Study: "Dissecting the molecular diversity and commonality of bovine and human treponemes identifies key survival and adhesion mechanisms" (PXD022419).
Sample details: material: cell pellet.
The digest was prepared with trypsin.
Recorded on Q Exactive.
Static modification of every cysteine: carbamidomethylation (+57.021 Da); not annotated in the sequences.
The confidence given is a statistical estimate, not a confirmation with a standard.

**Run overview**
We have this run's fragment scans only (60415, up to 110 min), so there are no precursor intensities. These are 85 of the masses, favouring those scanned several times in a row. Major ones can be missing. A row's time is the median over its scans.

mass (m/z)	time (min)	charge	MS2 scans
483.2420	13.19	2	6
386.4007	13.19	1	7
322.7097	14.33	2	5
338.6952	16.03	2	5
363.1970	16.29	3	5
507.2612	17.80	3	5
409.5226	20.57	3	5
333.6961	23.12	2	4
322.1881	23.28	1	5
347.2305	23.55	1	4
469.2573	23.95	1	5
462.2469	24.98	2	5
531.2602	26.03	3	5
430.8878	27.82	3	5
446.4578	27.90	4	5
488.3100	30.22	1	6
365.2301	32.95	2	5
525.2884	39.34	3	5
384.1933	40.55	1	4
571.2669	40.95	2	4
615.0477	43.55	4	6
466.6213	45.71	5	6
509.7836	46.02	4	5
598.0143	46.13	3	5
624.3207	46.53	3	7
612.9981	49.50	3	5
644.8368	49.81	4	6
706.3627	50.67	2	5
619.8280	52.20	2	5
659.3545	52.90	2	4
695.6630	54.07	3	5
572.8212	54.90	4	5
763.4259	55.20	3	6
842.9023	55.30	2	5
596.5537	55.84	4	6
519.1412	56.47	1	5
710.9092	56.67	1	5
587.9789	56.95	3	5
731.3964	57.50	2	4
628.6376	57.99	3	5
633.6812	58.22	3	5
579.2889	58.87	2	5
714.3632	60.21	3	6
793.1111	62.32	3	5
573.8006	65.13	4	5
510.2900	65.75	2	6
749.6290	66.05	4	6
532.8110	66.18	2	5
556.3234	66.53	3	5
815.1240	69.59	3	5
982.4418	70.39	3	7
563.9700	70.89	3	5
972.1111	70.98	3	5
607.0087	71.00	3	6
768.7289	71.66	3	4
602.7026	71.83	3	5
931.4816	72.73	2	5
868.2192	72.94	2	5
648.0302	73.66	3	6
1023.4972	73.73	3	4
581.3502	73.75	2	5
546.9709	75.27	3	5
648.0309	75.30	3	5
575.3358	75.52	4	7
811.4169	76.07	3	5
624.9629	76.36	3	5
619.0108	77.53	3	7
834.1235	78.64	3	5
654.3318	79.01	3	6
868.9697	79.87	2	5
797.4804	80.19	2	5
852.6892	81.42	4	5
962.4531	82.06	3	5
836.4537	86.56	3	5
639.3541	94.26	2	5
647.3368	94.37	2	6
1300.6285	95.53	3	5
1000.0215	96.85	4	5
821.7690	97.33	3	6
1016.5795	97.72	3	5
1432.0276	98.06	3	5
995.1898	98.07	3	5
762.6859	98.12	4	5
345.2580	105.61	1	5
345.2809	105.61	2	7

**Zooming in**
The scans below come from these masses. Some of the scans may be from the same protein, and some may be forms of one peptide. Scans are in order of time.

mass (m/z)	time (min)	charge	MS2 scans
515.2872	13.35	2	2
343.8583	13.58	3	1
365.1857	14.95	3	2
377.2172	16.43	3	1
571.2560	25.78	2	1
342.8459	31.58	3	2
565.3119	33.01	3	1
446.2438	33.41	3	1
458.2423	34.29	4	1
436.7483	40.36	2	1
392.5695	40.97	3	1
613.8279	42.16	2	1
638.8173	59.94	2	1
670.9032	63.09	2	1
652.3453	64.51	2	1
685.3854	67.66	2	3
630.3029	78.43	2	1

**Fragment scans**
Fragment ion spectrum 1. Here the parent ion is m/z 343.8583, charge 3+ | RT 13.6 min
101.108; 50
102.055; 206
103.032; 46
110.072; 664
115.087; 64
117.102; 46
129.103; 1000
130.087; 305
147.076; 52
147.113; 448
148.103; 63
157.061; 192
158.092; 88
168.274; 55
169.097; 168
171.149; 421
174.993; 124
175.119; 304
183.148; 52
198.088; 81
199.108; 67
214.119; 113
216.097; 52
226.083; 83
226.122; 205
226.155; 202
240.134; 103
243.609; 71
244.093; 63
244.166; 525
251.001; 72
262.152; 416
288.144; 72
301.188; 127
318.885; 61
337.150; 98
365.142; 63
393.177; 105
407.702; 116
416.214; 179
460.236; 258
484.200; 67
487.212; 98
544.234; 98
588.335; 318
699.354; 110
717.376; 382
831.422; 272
Candidate peptides:
* VVNEKDTPK	very high
Marked peaks:
- 147.113: y1
- 244.166: y2
- 460.236: y4
- 588.335: y5
- 717.376: y6
- 831.422: y7
- 416.214: y7++
- 129.103: y1-H2O
- 130.087: y1-NH3
- 226.155: y2-H2O
- 407.702: y7-NH3++
- 171.149: a2
- 487.212: int NEKD
- 101.108: immonium K
- 102.055: immonium E

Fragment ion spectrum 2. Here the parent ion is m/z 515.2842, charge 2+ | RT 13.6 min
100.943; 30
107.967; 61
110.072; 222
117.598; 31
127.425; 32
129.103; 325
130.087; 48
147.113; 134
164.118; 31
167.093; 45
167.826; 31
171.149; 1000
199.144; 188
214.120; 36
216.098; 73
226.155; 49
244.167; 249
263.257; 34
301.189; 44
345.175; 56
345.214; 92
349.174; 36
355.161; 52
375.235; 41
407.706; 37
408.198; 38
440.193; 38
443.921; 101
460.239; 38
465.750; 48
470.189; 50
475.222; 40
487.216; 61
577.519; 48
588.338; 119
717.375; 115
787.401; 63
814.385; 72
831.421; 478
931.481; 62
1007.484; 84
Same neutral mass as scan 1, at another charge and at about the same time. The peaks in common include scan 1's y1, y2, y4, y5, y6 and y7.
Candidate peptides:
* VVNEKDTPK	very high
Marked peaks:
- 147.113: y1
- 244.167: y2
- 345.214: y3
- 460.239: y4
- 588.338: y5
- 717.375: y6
- 831.421: y7
- 465.750: y8++
- 199.144: b2
- 129.103: y1-H2O
- 130.087: y1-NH3
- 226.155: y2-H2O
- 814.385: y7-NH3
- 407.706: y7-NH3++
- 171.149: a2
- 214.120: int VN
- 345.175: int KDT
- 487.216: int NEKD

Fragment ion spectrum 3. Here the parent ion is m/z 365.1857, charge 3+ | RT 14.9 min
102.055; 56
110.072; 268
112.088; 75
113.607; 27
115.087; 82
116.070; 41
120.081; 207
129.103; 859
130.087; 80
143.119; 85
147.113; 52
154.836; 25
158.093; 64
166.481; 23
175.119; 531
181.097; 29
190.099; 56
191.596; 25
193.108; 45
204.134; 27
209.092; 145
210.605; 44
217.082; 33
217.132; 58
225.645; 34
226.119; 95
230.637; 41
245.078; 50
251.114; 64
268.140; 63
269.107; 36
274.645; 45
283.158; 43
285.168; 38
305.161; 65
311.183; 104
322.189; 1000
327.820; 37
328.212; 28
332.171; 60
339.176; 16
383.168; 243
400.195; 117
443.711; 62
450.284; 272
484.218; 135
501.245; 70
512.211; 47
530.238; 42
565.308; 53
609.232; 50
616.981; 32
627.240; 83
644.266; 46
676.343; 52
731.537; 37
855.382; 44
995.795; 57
Candidate peptides:
* QRDEDKFR	very high
Marked peaks:
- 175.119: y1
- 322.189: y2
- 450.284: y3
- 225.645: y3++
- 565.308: y4
- 283.158: y4++
- 285.168: b2
- 400.195: b3
- 644.266: b5
- 158.093: y1-NH3
- 305.161: y2-NH3
- 217.132: y3-NH3++
- 274.645: y4-NH3++
- 676.343: y5-H2O
- 268.140: b2-NH3
- 383.168: b3-NH3
- 191.596: b3-H2O++
- 512.211: b4-NH3
- 627.240: b5-NH3
- 217.082: int DE-CO
- 245.078: int DE
- 102.055: immonium E
- 112.088: immonium R-NH3
- 120.081: immonium F

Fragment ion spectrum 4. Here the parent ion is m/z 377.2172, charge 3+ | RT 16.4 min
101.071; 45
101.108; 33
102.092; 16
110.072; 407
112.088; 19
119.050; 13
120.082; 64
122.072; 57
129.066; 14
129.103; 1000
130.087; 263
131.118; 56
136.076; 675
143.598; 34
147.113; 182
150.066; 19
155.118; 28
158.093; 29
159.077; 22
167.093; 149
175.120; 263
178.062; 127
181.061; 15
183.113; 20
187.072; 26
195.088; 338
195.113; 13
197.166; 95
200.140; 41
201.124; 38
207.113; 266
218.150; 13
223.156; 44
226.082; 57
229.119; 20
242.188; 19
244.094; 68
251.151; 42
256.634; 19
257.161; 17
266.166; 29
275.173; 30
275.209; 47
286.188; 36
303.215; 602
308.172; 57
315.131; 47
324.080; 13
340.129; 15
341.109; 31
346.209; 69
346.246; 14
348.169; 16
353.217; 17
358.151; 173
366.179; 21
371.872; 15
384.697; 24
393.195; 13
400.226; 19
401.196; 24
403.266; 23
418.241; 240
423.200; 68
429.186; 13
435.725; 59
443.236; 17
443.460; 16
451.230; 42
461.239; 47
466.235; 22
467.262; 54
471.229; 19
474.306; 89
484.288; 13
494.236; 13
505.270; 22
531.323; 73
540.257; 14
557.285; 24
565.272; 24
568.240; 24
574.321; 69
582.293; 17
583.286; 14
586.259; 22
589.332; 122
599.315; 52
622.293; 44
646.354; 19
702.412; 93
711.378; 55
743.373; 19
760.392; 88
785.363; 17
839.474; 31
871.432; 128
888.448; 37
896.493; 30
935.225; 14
Candidate peptides:
* KIQNDLDKR	very high
Marked peaks:
- 175.120: y1
- 303.215: y2
- 418.241: y3
- 531.323: y4
- 266.166: y4++
- 646.354: y5
- 760.392: y6
- 888.448: y7
- 242.188: b2
- 484.288: b4
- 599.315: b5
- 158.093: y1-NH3
- 286.188: y2-NH3
- 143.598: y2-NH3++
- 400.226: y3-H2O
- 257.161: y4-H2O++
- 743.373: y6-NH3
- 871.432: y7-NH3
- 435.725: y7-H2O++
- 353.217: b3-NH3
- 467.262: b4-NH3
- 582.293: b5-NH3
- 101.108: a1
- 101.071: immonium Q
- 112.088: immonium R-NH3
Further peaks fit a co-eluting peptide: AYGHIDAGAKK [z=3] - y1 147.113, y2 275.209, y3 346.246, y4 403.266, b4 429.186, y5 474.306, y6 589.332, y7 702.412, b8 785.363, y8 839.474, y9 896.493

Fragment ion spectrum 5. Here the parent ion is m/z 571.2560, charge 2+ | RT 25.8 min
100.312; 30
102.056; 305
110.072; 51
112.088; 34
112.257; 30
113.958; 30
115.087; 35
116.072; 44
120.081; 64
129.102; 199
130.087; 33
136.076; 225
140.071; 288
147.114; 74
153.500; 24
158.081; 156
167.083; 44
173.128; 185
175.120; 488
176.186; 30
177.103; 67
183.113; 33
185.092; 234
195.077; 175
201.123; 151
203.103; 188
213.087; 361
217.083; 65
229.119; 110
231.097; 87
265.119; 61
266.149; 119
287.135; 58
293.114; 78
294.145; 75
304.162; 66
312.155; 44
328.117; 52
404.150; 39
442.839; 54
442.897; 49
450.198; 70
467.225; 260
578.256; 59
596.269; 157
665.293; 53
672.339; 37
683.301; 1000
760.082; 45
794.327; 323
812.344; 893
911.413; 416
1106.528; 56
Candidate peptides:
* ETVESEYER	very high
Marked peaks:
- 175.120: y1
- 304.162: y2
- 467.225: y3
- 596.269: y4
- 683.301: y5
- 812.344: y6
- 911.413: y7
- 231.097: b2
- 287.135: y2-NH3
- 450.198: y3-NH3
- 578.256: y4-H2O
- 665.293: y5-H2O
- 794.327: y6-H2O
- 213.087: b2-H2O
- 312.155: b3-H2O
- 102.056: a1
- 203.103: a2
- 173.128: int TV-CO
- 183.113: int TV-H2O
- 201.123: int TV
- 217.083: int ES
- 229.119: int VE
- 265.119: int EY-CO
- 293.114: int EY
- 112.088: immonium R-NH3
- 136.076: immonium Y

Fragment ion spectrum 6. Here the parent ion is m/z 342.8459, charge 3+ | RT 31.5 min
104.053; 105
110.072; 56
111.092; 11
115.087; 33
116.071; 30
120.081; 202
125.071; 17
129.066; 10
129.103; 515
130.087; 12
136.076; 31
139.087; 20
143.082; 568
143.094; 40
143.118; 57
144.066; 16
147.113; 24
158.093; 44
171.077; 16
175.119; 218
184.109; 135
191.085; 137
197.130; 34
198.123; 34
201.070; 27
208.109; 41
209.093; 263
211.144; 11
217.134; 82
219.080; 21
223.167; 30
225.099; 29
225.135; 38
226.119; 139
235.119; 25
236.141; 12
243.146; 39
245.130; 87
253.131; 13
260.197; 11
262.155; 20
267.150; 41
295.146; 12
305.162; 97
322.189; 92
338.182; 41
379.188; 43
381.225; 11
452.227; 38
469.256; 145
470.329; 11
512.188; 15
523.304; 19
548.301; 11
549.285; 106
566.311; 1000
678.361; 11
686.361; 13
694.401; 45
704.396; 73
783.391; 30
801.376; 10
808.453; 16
Candidate peptides:
* AM[+15.9949]NKPFFR	high
* SMNKPFFR	very low
Marked peaks (best match):
- 175.119: y1
- 322.189: y2
- 469.256: y3
- 566.311: y4
- 694.401: y5
- 808.453: y6
- 219.080: b2
- 158.093: y1-NH3
- 305.162: y2-NH3
- 452.227: y3-NH3
- 548.301: y4-H2O
- 549.285: y4-NH3
- 201.070: b2-H2O
- 191.085: a2
- 217.134: int PF-CO
- 243.146: int NK
- 245.130: int PF
- 267.150: int FF-CO
- 295.146: int FF
- 104.053: immonium M
- 120.081: immonium F

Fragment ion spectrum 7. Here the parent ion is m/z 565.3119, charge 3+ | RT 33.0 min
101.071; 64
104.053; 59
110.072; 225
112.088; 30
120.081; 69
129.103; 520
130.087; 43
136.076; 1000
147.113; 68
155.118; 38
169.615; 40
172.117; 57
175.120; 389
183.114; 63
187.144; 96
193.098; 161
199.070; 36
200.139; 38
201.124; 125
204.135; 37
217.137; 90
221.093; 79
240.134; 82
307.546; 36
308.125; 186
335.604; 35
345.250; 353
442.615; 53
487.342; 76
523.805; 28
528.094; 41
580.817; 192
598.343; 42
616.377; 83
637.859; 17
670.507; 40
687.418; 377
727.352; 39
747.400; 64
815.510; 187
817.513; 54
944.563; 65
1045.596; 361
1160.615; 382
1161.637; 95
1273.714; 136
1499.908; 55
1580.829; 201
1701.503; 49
Candidate peptides:
* LSGYIDTEKAEIAKR	very high
Marked peaks:
- 175.120: y1
- 487.342: y4
- 616.377: y5
- 687.418: y6
- 815.510: y7
- 944.563: y8
- 1045.596: y9
- 1160.615: y10
- 580.817: y10++
- 1273.714: y11
- 747.400: y13++
- 1580.829: y14
- 201.124: b2
- 183.114: b2-H2O
- 240.134: b3-H2O
- 193.098: int GY-CO
- 200.139: int KA
- 221.093: int GY
- 308.125: int SGY
- 112.088: immonium R-NH3
- 136.076: immonium Y

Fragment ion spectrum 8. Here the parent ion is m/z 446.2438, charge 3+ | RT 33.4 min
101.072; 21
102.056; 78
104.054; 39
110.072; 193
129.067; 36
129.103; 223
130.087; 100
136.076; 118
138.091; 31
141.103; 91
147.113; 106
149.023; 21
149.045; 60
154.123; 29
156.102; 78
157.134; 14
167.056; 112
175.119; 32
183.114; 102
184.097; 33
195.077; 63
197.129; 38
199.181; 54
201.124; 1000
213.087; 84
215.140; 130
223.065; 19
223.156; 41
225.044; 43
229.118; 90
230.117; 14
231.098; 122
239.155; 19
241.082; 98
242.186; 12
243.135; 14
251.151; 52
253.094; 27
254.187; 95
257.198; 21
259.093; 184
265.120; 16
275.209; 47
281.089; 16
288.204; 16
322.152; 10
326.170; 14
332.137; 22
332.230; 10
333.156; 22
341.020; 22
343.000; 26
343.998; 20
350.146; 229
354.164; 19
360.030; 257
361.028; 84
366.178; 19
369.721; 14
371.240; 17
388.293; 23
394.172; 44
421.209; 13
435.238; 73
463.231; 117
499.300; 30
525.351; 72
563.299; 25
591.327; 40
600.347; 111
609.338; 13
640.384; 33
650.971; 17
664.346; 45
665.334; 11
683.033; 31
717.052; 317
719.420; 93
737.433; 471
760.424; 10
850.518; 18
Candidate peptides:
* DLEEIPDHIKK	very high
Marked peaks:
- 147.113: y1
- 275.209: y2
- 388.293: y3
- 525.351: y4
- 640.384: y5
- 737.433: y6
- 850.518: y7
- 229.118: b2
- 129.103: y1-H2O
- 130.087: y1-NH3
- 257.198: y2-H2O
- 719.420: y6-H2O
- 201.124: a2
- 326.170: int IPD
- 350.146: int PDH
- 366.178: int DHI
- 463.231: int IPDH
- 591.327: int PDHIK
- 102.056: immonium E
- 110.072: immonium H

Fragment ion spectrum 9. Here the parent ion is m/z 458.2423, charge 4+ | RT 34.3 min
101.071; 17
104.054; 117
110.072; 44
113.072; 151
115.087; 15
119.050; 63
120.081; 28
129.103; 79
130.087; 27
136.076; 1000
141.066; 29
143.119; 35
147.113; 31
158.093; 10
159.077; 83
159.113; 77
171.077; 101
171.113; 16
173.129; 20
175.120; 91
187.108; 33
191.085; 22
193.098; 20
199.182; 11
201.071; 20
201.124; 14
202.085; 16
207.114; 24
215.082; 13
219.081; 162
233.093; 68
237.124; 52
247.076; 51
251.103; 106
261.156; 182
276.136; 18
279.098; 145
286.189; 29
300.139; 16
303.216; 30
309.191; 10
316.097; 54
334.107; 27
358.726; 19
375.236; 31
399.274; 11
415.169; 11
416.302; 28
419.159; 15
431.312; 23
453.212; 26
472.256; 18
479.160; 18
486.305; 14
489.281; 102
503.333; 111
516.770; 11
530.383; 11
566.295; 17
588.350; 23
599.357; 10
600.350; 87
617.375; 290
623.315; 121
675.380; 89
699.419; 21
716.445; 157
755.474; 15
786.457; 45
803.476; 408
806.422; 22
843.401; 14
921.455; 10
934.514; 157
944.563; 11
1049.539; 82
Candidate peptides:
* ILDEDHYGLEDVKKR	high
Marked peaks:
- 175.120: y1
- 303.216: y2
- 431.312: y3
- 530.383: y4
- 944.563: y8
- 158.093: y1-NH3
- 286.189: y2-NH3
- 199.182: a2
- 110.072: immonium H
- 136.076: immonium Y
Further peaks fit a co-eluting peptide: GTYDMSVNSLRK [z=3] - y1 147.113, b2 159.077, y3 416.302, y4 503.333, y5 617.375, y6 716.445, y7 803.476, y8 934.514

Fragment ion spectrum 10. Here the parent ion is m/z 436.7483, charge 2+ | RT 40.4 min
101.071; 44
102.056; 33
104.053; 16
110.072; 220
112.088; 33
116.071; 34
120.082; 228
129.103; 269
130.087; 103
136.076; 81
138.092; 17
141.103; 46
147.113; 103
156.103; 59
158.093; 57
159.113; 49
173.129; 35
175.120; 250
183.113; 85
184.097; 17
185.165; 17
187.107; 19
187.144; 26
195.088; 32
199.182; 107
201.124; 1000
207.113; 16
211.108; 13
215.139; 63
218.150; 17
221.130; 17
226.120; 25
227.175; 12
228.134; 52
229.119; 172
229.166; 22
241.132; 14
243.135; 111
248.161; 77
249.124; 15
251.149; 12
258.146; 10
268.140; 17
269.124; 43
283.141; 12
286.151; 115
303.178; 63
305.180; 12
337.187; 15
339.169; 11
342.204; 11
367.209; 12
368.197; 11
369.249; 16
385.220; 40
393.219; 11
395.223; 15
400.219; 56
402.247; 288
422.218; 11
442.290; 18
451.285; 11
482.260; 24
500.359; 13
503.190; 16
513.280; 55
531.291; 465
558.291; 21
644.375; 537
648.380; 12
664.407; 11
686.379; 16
Candidate peptides:
* DLLEVQR	very high
Marked peaks:
- 175.120: y1
- 303.178: y2
- 402.247: y3
- 531.291: y4
- 644.375: y5
- 229.119: b2
- 342.204: b3
- 158.093: y1-NH3
- 286.151: y2-NH3
- 385.220: y3-NH3
- 513.280: y4-H2O
- 211.108: b2-H2O
- 201.124: a2
- 199.182: int LL-CO
- 215.139: int LE-CO
- 227.175: int LL
- 228.134: int VQ
- 243.135: int LE
- 101.071: immonium Q
- 102.056: immonium E
- 112.088: immonium R-NH3

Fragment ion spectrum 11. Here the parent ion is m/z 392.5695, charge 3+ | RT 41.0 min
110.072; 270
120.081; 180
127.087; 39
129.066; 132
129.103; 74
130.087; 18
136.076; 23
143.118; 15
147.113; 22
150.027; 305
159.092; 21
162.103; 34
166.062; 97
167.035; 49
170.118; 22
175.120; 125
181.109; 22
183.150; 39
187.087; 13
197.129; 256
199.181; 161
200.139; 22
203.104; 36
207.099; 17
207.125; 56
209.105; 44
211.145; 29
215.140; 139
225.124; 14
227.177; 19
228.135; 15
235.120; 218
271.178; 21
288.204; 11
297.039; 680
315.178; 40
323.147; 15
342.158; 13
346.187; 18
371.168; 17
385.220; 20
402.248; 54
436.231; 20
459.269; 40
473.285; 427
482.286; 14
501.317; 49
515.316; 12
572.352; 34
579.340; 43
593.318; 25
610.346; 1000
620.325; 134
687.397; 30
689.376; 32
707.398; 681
Candidate peptides:
* EIIIPHANLR	very high
Marked peaks:
- 175.120: y1
- 288.204: y2
- 402.248: y3
- 473.285: y4
- 610.346: y5
- 707.398: y6
- 271.178: y2-NH3
- 385.220: y3-NH3
- 593.318: y5-NH3
- 515.316: y9-NH3++
- 225.124: b2-H2O
- 215.140: a2
- 181.109: int HA-CO
- 183.150: int IP-CO
- 199.181: int II-CO
- 200.139: int NL-CO
- 207.125: int PH-CO
- 209.105: int HA
- 211.145: int IP
- 227.177: int II
- 228.135: int NL
- 235.120: int PH
- 323.147: int HAN
- 436.231: int HANL
- 110.072: immonium H

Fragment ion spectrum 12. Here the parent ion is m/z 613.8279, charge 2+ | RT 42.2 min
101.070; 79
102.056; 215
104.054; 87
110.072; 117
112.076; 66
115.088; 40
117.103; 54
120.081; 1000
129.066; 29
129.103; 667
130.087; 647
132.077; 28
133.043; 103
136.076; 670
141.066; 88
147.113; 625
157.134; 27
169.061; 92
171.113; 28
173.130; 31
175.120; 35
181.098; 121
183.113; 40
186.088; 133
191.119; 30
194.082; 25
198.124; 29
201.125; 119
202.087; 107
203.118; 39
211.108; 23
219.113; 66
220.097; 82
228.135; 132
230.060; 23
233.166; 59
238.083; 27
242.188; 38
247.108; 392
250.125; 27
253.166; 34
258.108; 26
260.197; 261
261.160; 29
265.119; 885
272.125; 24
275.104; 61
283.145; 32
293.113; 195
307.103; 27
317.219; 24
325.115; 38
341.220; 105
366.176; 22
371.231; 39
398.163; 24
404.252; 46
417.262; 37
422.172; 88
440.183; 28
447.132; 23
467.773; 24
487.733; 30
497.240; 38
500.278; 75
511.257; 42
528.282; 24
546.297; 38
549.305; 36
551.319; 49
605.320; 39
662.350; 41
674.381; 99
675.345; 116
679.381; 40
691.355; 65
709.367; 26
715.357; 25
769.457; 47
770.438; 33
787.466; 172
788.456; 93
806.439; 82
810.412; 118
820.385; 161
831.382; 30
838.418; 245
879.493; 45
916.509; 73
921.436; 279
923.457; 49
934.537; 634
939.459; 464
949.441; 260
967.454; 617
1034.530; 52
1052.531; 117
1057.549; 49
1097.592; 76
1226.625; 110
Candidate peptides:
* EYFLREELK	very high
Marked peaks:
- 147.113: y1
- 260.197: y2
- 674.381: y5
- 787.466: y6
- 934.537: y7
- 467.773: y7++
- 1097.592: y8
- 549.305: y8++
- 293.113: b2
- 440.183: b3
- 709.367: b5
- 838.418: b6
- 967.454: b7
- 129.103: y1-H2O
- 130.087: y1-NH3
- 242.188: y2-H2O
- 371.231: y3-H2O
- 500.278: y4-H2O
- 769.457: y6-H2O
- 770.438: y6-NH3
- 275.104: b2-H2O
- 422.172: b3-H2O
- 691.355: b5-H2O
- 949.441: b7-H2O
- 102.056: a1
- 265.119: a2
- 810.412: a6
- 939.459: a7
- 233.166: int FL-CO
- 261.160: int FL
- 417.262: int FLR
- 528.282: int LREE
- 120.081: immonium F
- 136.076: immonium Y

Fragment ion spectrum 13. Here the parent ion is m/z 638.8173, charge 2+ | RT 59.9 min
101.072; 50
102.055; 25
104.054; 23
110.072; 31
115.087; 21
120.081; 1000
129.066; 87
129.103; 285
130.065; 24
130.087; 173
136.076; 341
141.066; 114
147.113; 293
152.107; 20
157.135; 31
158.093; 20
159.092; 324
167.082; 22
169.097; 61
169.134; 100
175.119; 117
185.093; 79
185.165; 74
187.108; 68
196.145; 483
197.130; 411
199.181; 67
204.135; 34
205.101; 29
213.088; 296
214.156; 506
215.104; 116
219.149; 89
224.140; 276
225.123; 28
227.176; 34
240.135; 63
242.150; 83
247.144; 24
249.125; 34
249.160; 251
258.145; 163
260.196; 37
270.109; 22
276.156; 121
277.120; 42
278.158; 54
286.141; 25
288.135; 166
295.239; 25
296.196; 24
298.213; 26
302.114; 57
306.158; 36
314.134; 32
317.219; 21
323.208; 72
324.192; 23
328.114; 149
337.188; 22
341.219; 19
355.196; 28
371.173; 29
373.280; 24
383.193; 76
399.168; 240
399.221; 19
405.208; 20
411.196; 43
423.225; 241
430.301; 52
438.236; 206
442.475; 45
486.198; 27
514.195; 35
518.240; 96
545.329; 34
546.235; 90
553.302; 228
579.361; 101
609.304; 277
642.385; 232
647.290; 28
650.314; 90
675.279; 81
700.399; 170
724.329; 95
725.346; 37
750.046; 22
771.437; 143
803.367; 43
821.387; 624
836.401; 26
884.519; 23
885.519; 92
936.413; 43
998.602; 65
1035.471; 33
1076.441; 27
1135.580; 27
Candidate peptides:
* QLVDPDWFEK	very high
Marked peaks:
- 147.113: y1
- 276.156: y2
- 423.225: y3
- 609.304: y4
- 724.329: y5
- 821.387: y6
- 411.196: y6++
- 936.413: y7
- 1035.471: y8
- 518.240: y8++
- 242.150: b2
- 341.219: b3
- 553.302: b5
- 129.103: y1-H2O
- 130.087: y1-NH3
- 258.145: y2-H2O
- 803.367: y6-H2O
- 224.140: b2-H2O
- 225.123: b2-NH3
- 323.208: b3-H2O
- 324.192: b3-NH3
- 438.236: b4-H2O
- 650.314: b6-H2O
- 836.401: b7-H2O
- 101.072: a1
- 214.156: a2
- 185.093: int DP-CO
- 187.108: int VD-CO
- 213.088: int DP
- 215.104: int VD
- 249.125: int FE-CO
- 277.120: int FE
- 302.114: int DW
- 328.114: int DPD
- 399.168: int PDW
- 514.195: int DPDW
- 546.235: int PDWF
- 675.279: int PDWFE
- 102.055: immonium E
- 120.081: immonium F
- 159.092: immonium W

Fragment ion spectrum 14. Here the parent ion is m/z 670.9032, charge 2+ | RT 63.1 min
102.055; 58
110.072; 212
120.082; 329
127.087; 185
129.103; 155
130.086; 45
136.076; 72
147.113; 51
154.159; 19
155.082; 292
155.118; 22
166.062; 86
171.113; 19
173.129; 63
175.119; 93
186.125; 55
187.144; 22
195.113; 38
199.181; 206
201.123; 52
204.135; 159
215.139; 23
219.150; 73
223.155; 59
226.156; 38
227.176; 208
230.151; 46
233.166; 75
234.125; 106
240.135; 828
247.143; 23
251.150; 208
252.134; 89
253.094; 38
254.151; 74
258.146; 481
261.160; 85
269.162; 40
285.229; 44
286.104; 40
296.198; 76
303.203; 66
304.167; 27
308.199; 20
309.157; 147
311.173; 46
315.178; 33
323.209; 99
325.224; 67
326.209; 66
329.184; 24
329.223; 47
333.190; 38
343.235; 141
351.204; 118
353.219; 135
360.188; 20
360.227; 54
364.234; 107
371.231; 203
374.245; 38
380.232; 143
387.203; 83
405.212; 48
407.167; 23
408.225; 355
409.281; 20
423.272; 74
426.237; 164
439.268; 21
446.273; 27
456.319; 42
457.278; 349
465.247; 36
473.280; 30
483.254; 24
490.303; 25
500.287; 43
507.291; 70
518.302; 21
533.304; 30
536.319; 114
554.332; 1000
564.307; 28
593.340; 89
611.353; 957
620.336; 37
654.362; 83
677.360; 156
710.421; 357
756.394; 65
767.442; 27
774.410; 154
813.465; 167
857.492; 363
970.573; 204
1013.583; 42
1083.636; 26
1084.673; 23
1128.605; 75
Candidate peptides:
* GSIILFVGPPGVGK	very high
Marked peaks:
- 147.113: y1
- 204.135: y2
- 303.203: y3
- 360.227: y4
- 457.278: y5
- 554.332: y6
- 611.353: y7
- 710.421: y8
- 857.492: y9
- 970.573: y10
- 258.146: b3
- 371.231: b4
- 129.103: y1-H2O
- 130.086: y1-NH3
- 186.125: y2-H2O
- 240.135: b3-H2O
- 353.219: b4-H2O
- 230.151: a3
- 343.235: a4
- 127.087: int GP-CO
- 155.082: int GP
- 173.129: int SI-CO
- 195.113: int PP
- 199.181: int II-CO
- 201.123: int SI
- 219.150: int FV-CO
- 227.176: int II
- 233.166: int LF-CO
- 247.143: int FV
- 252.134: int GPP
- 254.151: int VGP
- 261.160: int LF
- 304.167: int FVG
- 309.157: int GPPG
- 311.173: int PGVG
- 351.204: int VGPP
- 374.245: int ILF
- 408.225: int PPGVG
- 120.082: immonium F
Further peaks fit a co-eluting peptide: IHLFMGGIGPDGHIAFNEPGSSLASR [z=4] - y1 175.119, b2 251.150, y3 333.190, b3 364.234, y4 446.273, y5 533.304, y6 620.336, y7 677.360, b7 756.394, y8 774.410

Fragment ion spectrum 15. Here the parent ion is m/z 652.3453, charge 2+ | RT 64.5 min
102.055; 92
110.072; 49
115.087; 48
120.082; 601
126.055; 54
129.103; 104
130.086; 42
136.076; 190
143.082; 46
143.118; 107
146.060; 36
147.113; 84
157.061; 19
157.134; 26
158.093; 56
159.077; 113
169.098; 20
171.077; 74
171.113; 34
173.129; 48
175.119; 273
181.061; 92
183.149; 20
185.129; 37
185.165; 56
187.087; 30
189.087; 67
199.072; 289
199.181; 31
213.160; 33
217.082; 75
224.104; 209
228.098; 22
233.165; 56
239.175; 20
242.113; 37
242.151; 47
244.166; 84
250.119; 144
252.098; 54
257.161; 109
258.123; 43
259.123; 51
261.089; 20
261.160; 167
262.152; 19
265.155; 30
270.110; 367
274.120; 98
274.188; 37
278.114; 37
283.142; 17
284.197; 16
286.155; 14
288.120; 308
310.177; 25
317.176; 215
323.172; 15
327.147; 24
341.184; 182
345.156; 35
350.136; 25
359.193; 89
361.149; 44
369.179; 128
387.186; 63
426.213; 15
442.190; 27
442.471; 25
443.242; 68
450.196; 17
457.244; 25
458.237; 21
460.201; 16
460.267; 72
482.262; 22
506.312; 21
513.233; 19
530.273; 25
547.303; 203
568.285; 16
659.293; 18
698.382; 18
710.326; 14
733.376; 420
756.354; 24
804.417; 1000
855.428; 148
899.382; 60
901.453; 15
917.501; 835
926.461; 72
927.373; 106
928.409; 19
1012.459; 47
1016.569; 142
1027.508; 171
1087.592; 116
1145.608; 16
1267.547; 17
Candidate peptides:
* ESAVIAWSWVR	very high
Marked peaks:
- 175.119: y1
- 274.188: y2
- 460.267: y3
- 547.303: y4
- 733.376: y5
- 804.417: y6
- 917.501: y7
- 1016.569: y8
- 217.082: b2
- 288.120: b3
- 387.186: b4
- 158.093: y1-NH3
- 257.161: y2-NH3
- 443.242: y3-NH3
- 530.273: y4-NH3
- 199.072: b2-H2O
- 270.110: b3-H2O
- 369.179: b4-H2O
- 482.262: b5-H2O
- 102.055: a1
- 189.087: a2
- 359.193: a4
- 143.118: int AV-CO
- 157.134: int IA-CO
- 159.077: int SA
- 171.113: int AV
- 185.129: int IA
- 185.165: int VI-CO
- 213.160: int VI
- 258.123: int AW
- 274.120: int WS
- 284.197: int AVI
- 286.155: int WV
- 327.147: int AWS-H2O
- 345.156: int AWS
- 442.190: int WSW-H2O
- 458.237: int IAWS
- 460.201: int WSW

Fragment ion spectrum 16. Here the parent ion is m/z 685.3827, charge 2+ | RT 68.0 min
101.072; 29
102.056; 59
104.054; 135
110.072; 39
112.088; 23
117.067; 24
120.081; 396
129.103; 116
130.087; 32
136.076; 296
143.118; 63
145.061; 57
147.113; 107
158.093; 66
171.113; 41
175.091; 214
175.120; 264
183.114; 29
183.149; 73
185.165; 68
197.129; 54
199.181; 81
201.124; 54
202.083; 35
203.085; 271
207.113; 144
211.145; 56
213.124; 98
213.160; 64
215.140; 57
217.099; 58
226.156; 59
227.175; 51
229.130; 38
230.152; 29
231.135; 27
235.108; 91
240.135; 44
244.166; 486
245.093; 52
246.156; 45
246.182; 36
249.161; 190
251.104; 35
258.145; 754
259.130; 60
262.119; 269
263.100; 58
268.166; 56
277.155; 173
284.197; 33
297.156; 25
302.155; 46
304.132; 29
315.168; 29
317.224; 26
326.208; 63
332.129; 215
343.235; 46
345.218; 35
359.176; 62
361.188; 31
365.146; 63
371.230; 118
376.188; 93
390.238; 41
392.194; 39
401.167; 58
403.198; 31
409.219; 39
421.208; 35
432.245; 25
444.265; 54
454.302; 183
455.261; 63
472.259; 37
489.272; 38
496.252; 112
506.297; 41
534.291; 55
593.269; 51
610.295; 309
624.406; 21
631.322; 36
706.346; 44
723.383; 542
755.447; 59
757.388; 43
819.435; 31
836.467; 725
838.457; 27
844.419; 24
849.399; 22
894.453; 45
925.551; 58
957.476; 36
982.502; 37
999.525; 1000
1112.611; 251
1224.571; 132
Candidate peptides:
* SGLLYLINSYAR	very high
Marked peaks:
- 175.120: y1
- 246.156: y2
- 409.219: y3
- 496.252: y4
- 610.295: y5
- 723.383: y6
- 836.467: y7
- 999.525: y8
- 1112.611: y9
- 145.061: b2
- 258.145: b3
- 371.230: b4
- 534.291: b5
- 158.093: y1-NH3
- 229.130: y2-NH3
- 392.194: y3-NH3
- 593.269: y5-NH3
- 706.346: y6-NH3
- 819.435: y7-NH3
- 982.502: y8-NH3
- 240.135: b3-H2O
- 117.067: a2
- 230.152: a3
- 343.235: a4
- 506.297: a5
- 143.118: int GL-CO
- 171.113: int GL
- 199.181: int LL-CO
- 202.083: int NS
- 207.113: int YA-CO
- 227.175: int LL
- 235.108: int YA
- 249.161: int LY-CO
- 251.104: int SY
- 277.155: int LY
- 284.197: int GLL
- 297.156: int INS-H2O
- 315.168: int INS
- 365.146: int NSY
- 390.238: int LLY
- 112.088: immonium R-NH3
- 136.076: immonium Y
Further peaks fit a co-eluting peptide: MAEIGIMGIPIPK [z=2] - y1 147.113, b2 203.085, y2 244.166, b3 332.129, y4 454.302, y6 624.406, y7 755.447, y9 925.551

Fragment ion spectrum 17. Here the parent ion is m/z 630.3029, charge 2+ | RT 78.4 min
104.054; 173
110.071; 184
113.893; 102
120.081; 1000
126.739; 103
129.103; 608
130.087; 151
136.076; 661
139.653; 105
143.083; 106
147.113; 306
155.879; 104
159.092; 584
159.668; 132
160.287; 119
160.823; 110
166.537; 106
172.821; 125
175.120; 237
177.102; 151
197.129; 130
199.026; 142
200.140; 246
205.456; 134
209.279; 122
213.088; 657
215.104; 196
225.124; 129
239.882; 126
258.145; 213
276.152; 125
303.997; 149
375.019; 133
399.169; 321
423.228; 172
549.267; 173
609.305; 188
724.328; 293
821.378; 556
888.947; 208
Relative to scan 13, this peptide measures about 17.03 Da lighter. The peaks in common include scan 13's y1, y2, y3, y4, y5 and y6. Moved by the same mass: that scan's b2 to 225.124.
Candidate peptides:
* [-17.0265]-QLVDPDWFEK	very high
Marked peaks:
- 147.113: y1
- 276.152: y2
- 423.228: y3
- 609.305: y4
- 724.328: y5
- 821.378: y6
- 225.124: b2
- 129.103: y1-H2O
- 130.087: y1-NH3
- 258.145: y2-H2O
- 197.129: a2
- 213.088: int DP
- 215.104: int VD
- 399.169: int PDW
- 120.081: immonium F
- 159.092: immonium W

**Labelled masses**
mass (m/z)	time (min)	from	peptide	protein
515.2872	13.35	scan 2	VVNEKDTPK	lon
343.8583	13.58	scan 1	VVNEKDTPK	lon
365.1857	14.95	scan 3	QRDEDKFR	lon
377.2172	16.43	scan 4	KIQNDLDKR	lon
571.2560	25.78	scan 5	ETVESEYER	lon
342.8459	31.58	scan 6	AM[+15.9949]NKPFFR	-
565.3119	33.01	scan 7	LSGYIDTEKAEIAKR	lon
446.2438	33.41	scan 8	DLEEIPDHIKK	lon
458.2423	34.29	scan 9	ILDEDHYGLEDVKKR	lon
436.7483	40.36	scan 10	DLLEVQR	lon
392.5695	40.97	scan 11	EIIIPHANLR	lon
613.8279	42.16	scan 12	EYFLREELK	lon
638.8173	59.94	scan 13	QLVDPDWFEK	lon
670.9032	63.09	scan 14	GSIILFVGPPGVGK	lon
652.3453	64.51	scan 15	ESAVIAWSWVR	lon
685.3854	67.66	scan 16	SGLLYLINSYAR	lon
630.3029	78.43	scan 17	[-17.0265]-QLVDPDWFEK	lon

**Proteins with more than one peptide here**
- Scans 1, 2, 3, 4, 5, 7, 8, 9, 10, 11, 12, 13, 14, 15, 16 and 17: 14 peptides of Lon protease (lon, A0A0B7GSF2, Treponema phagedenis). These scans cover residues 38-46, 260-275, 282-290, 304-311, 325-333, 375-389, 405-418, 547-561, 583-594, 695-705, 712-721 and 793-813 of its 839 residues.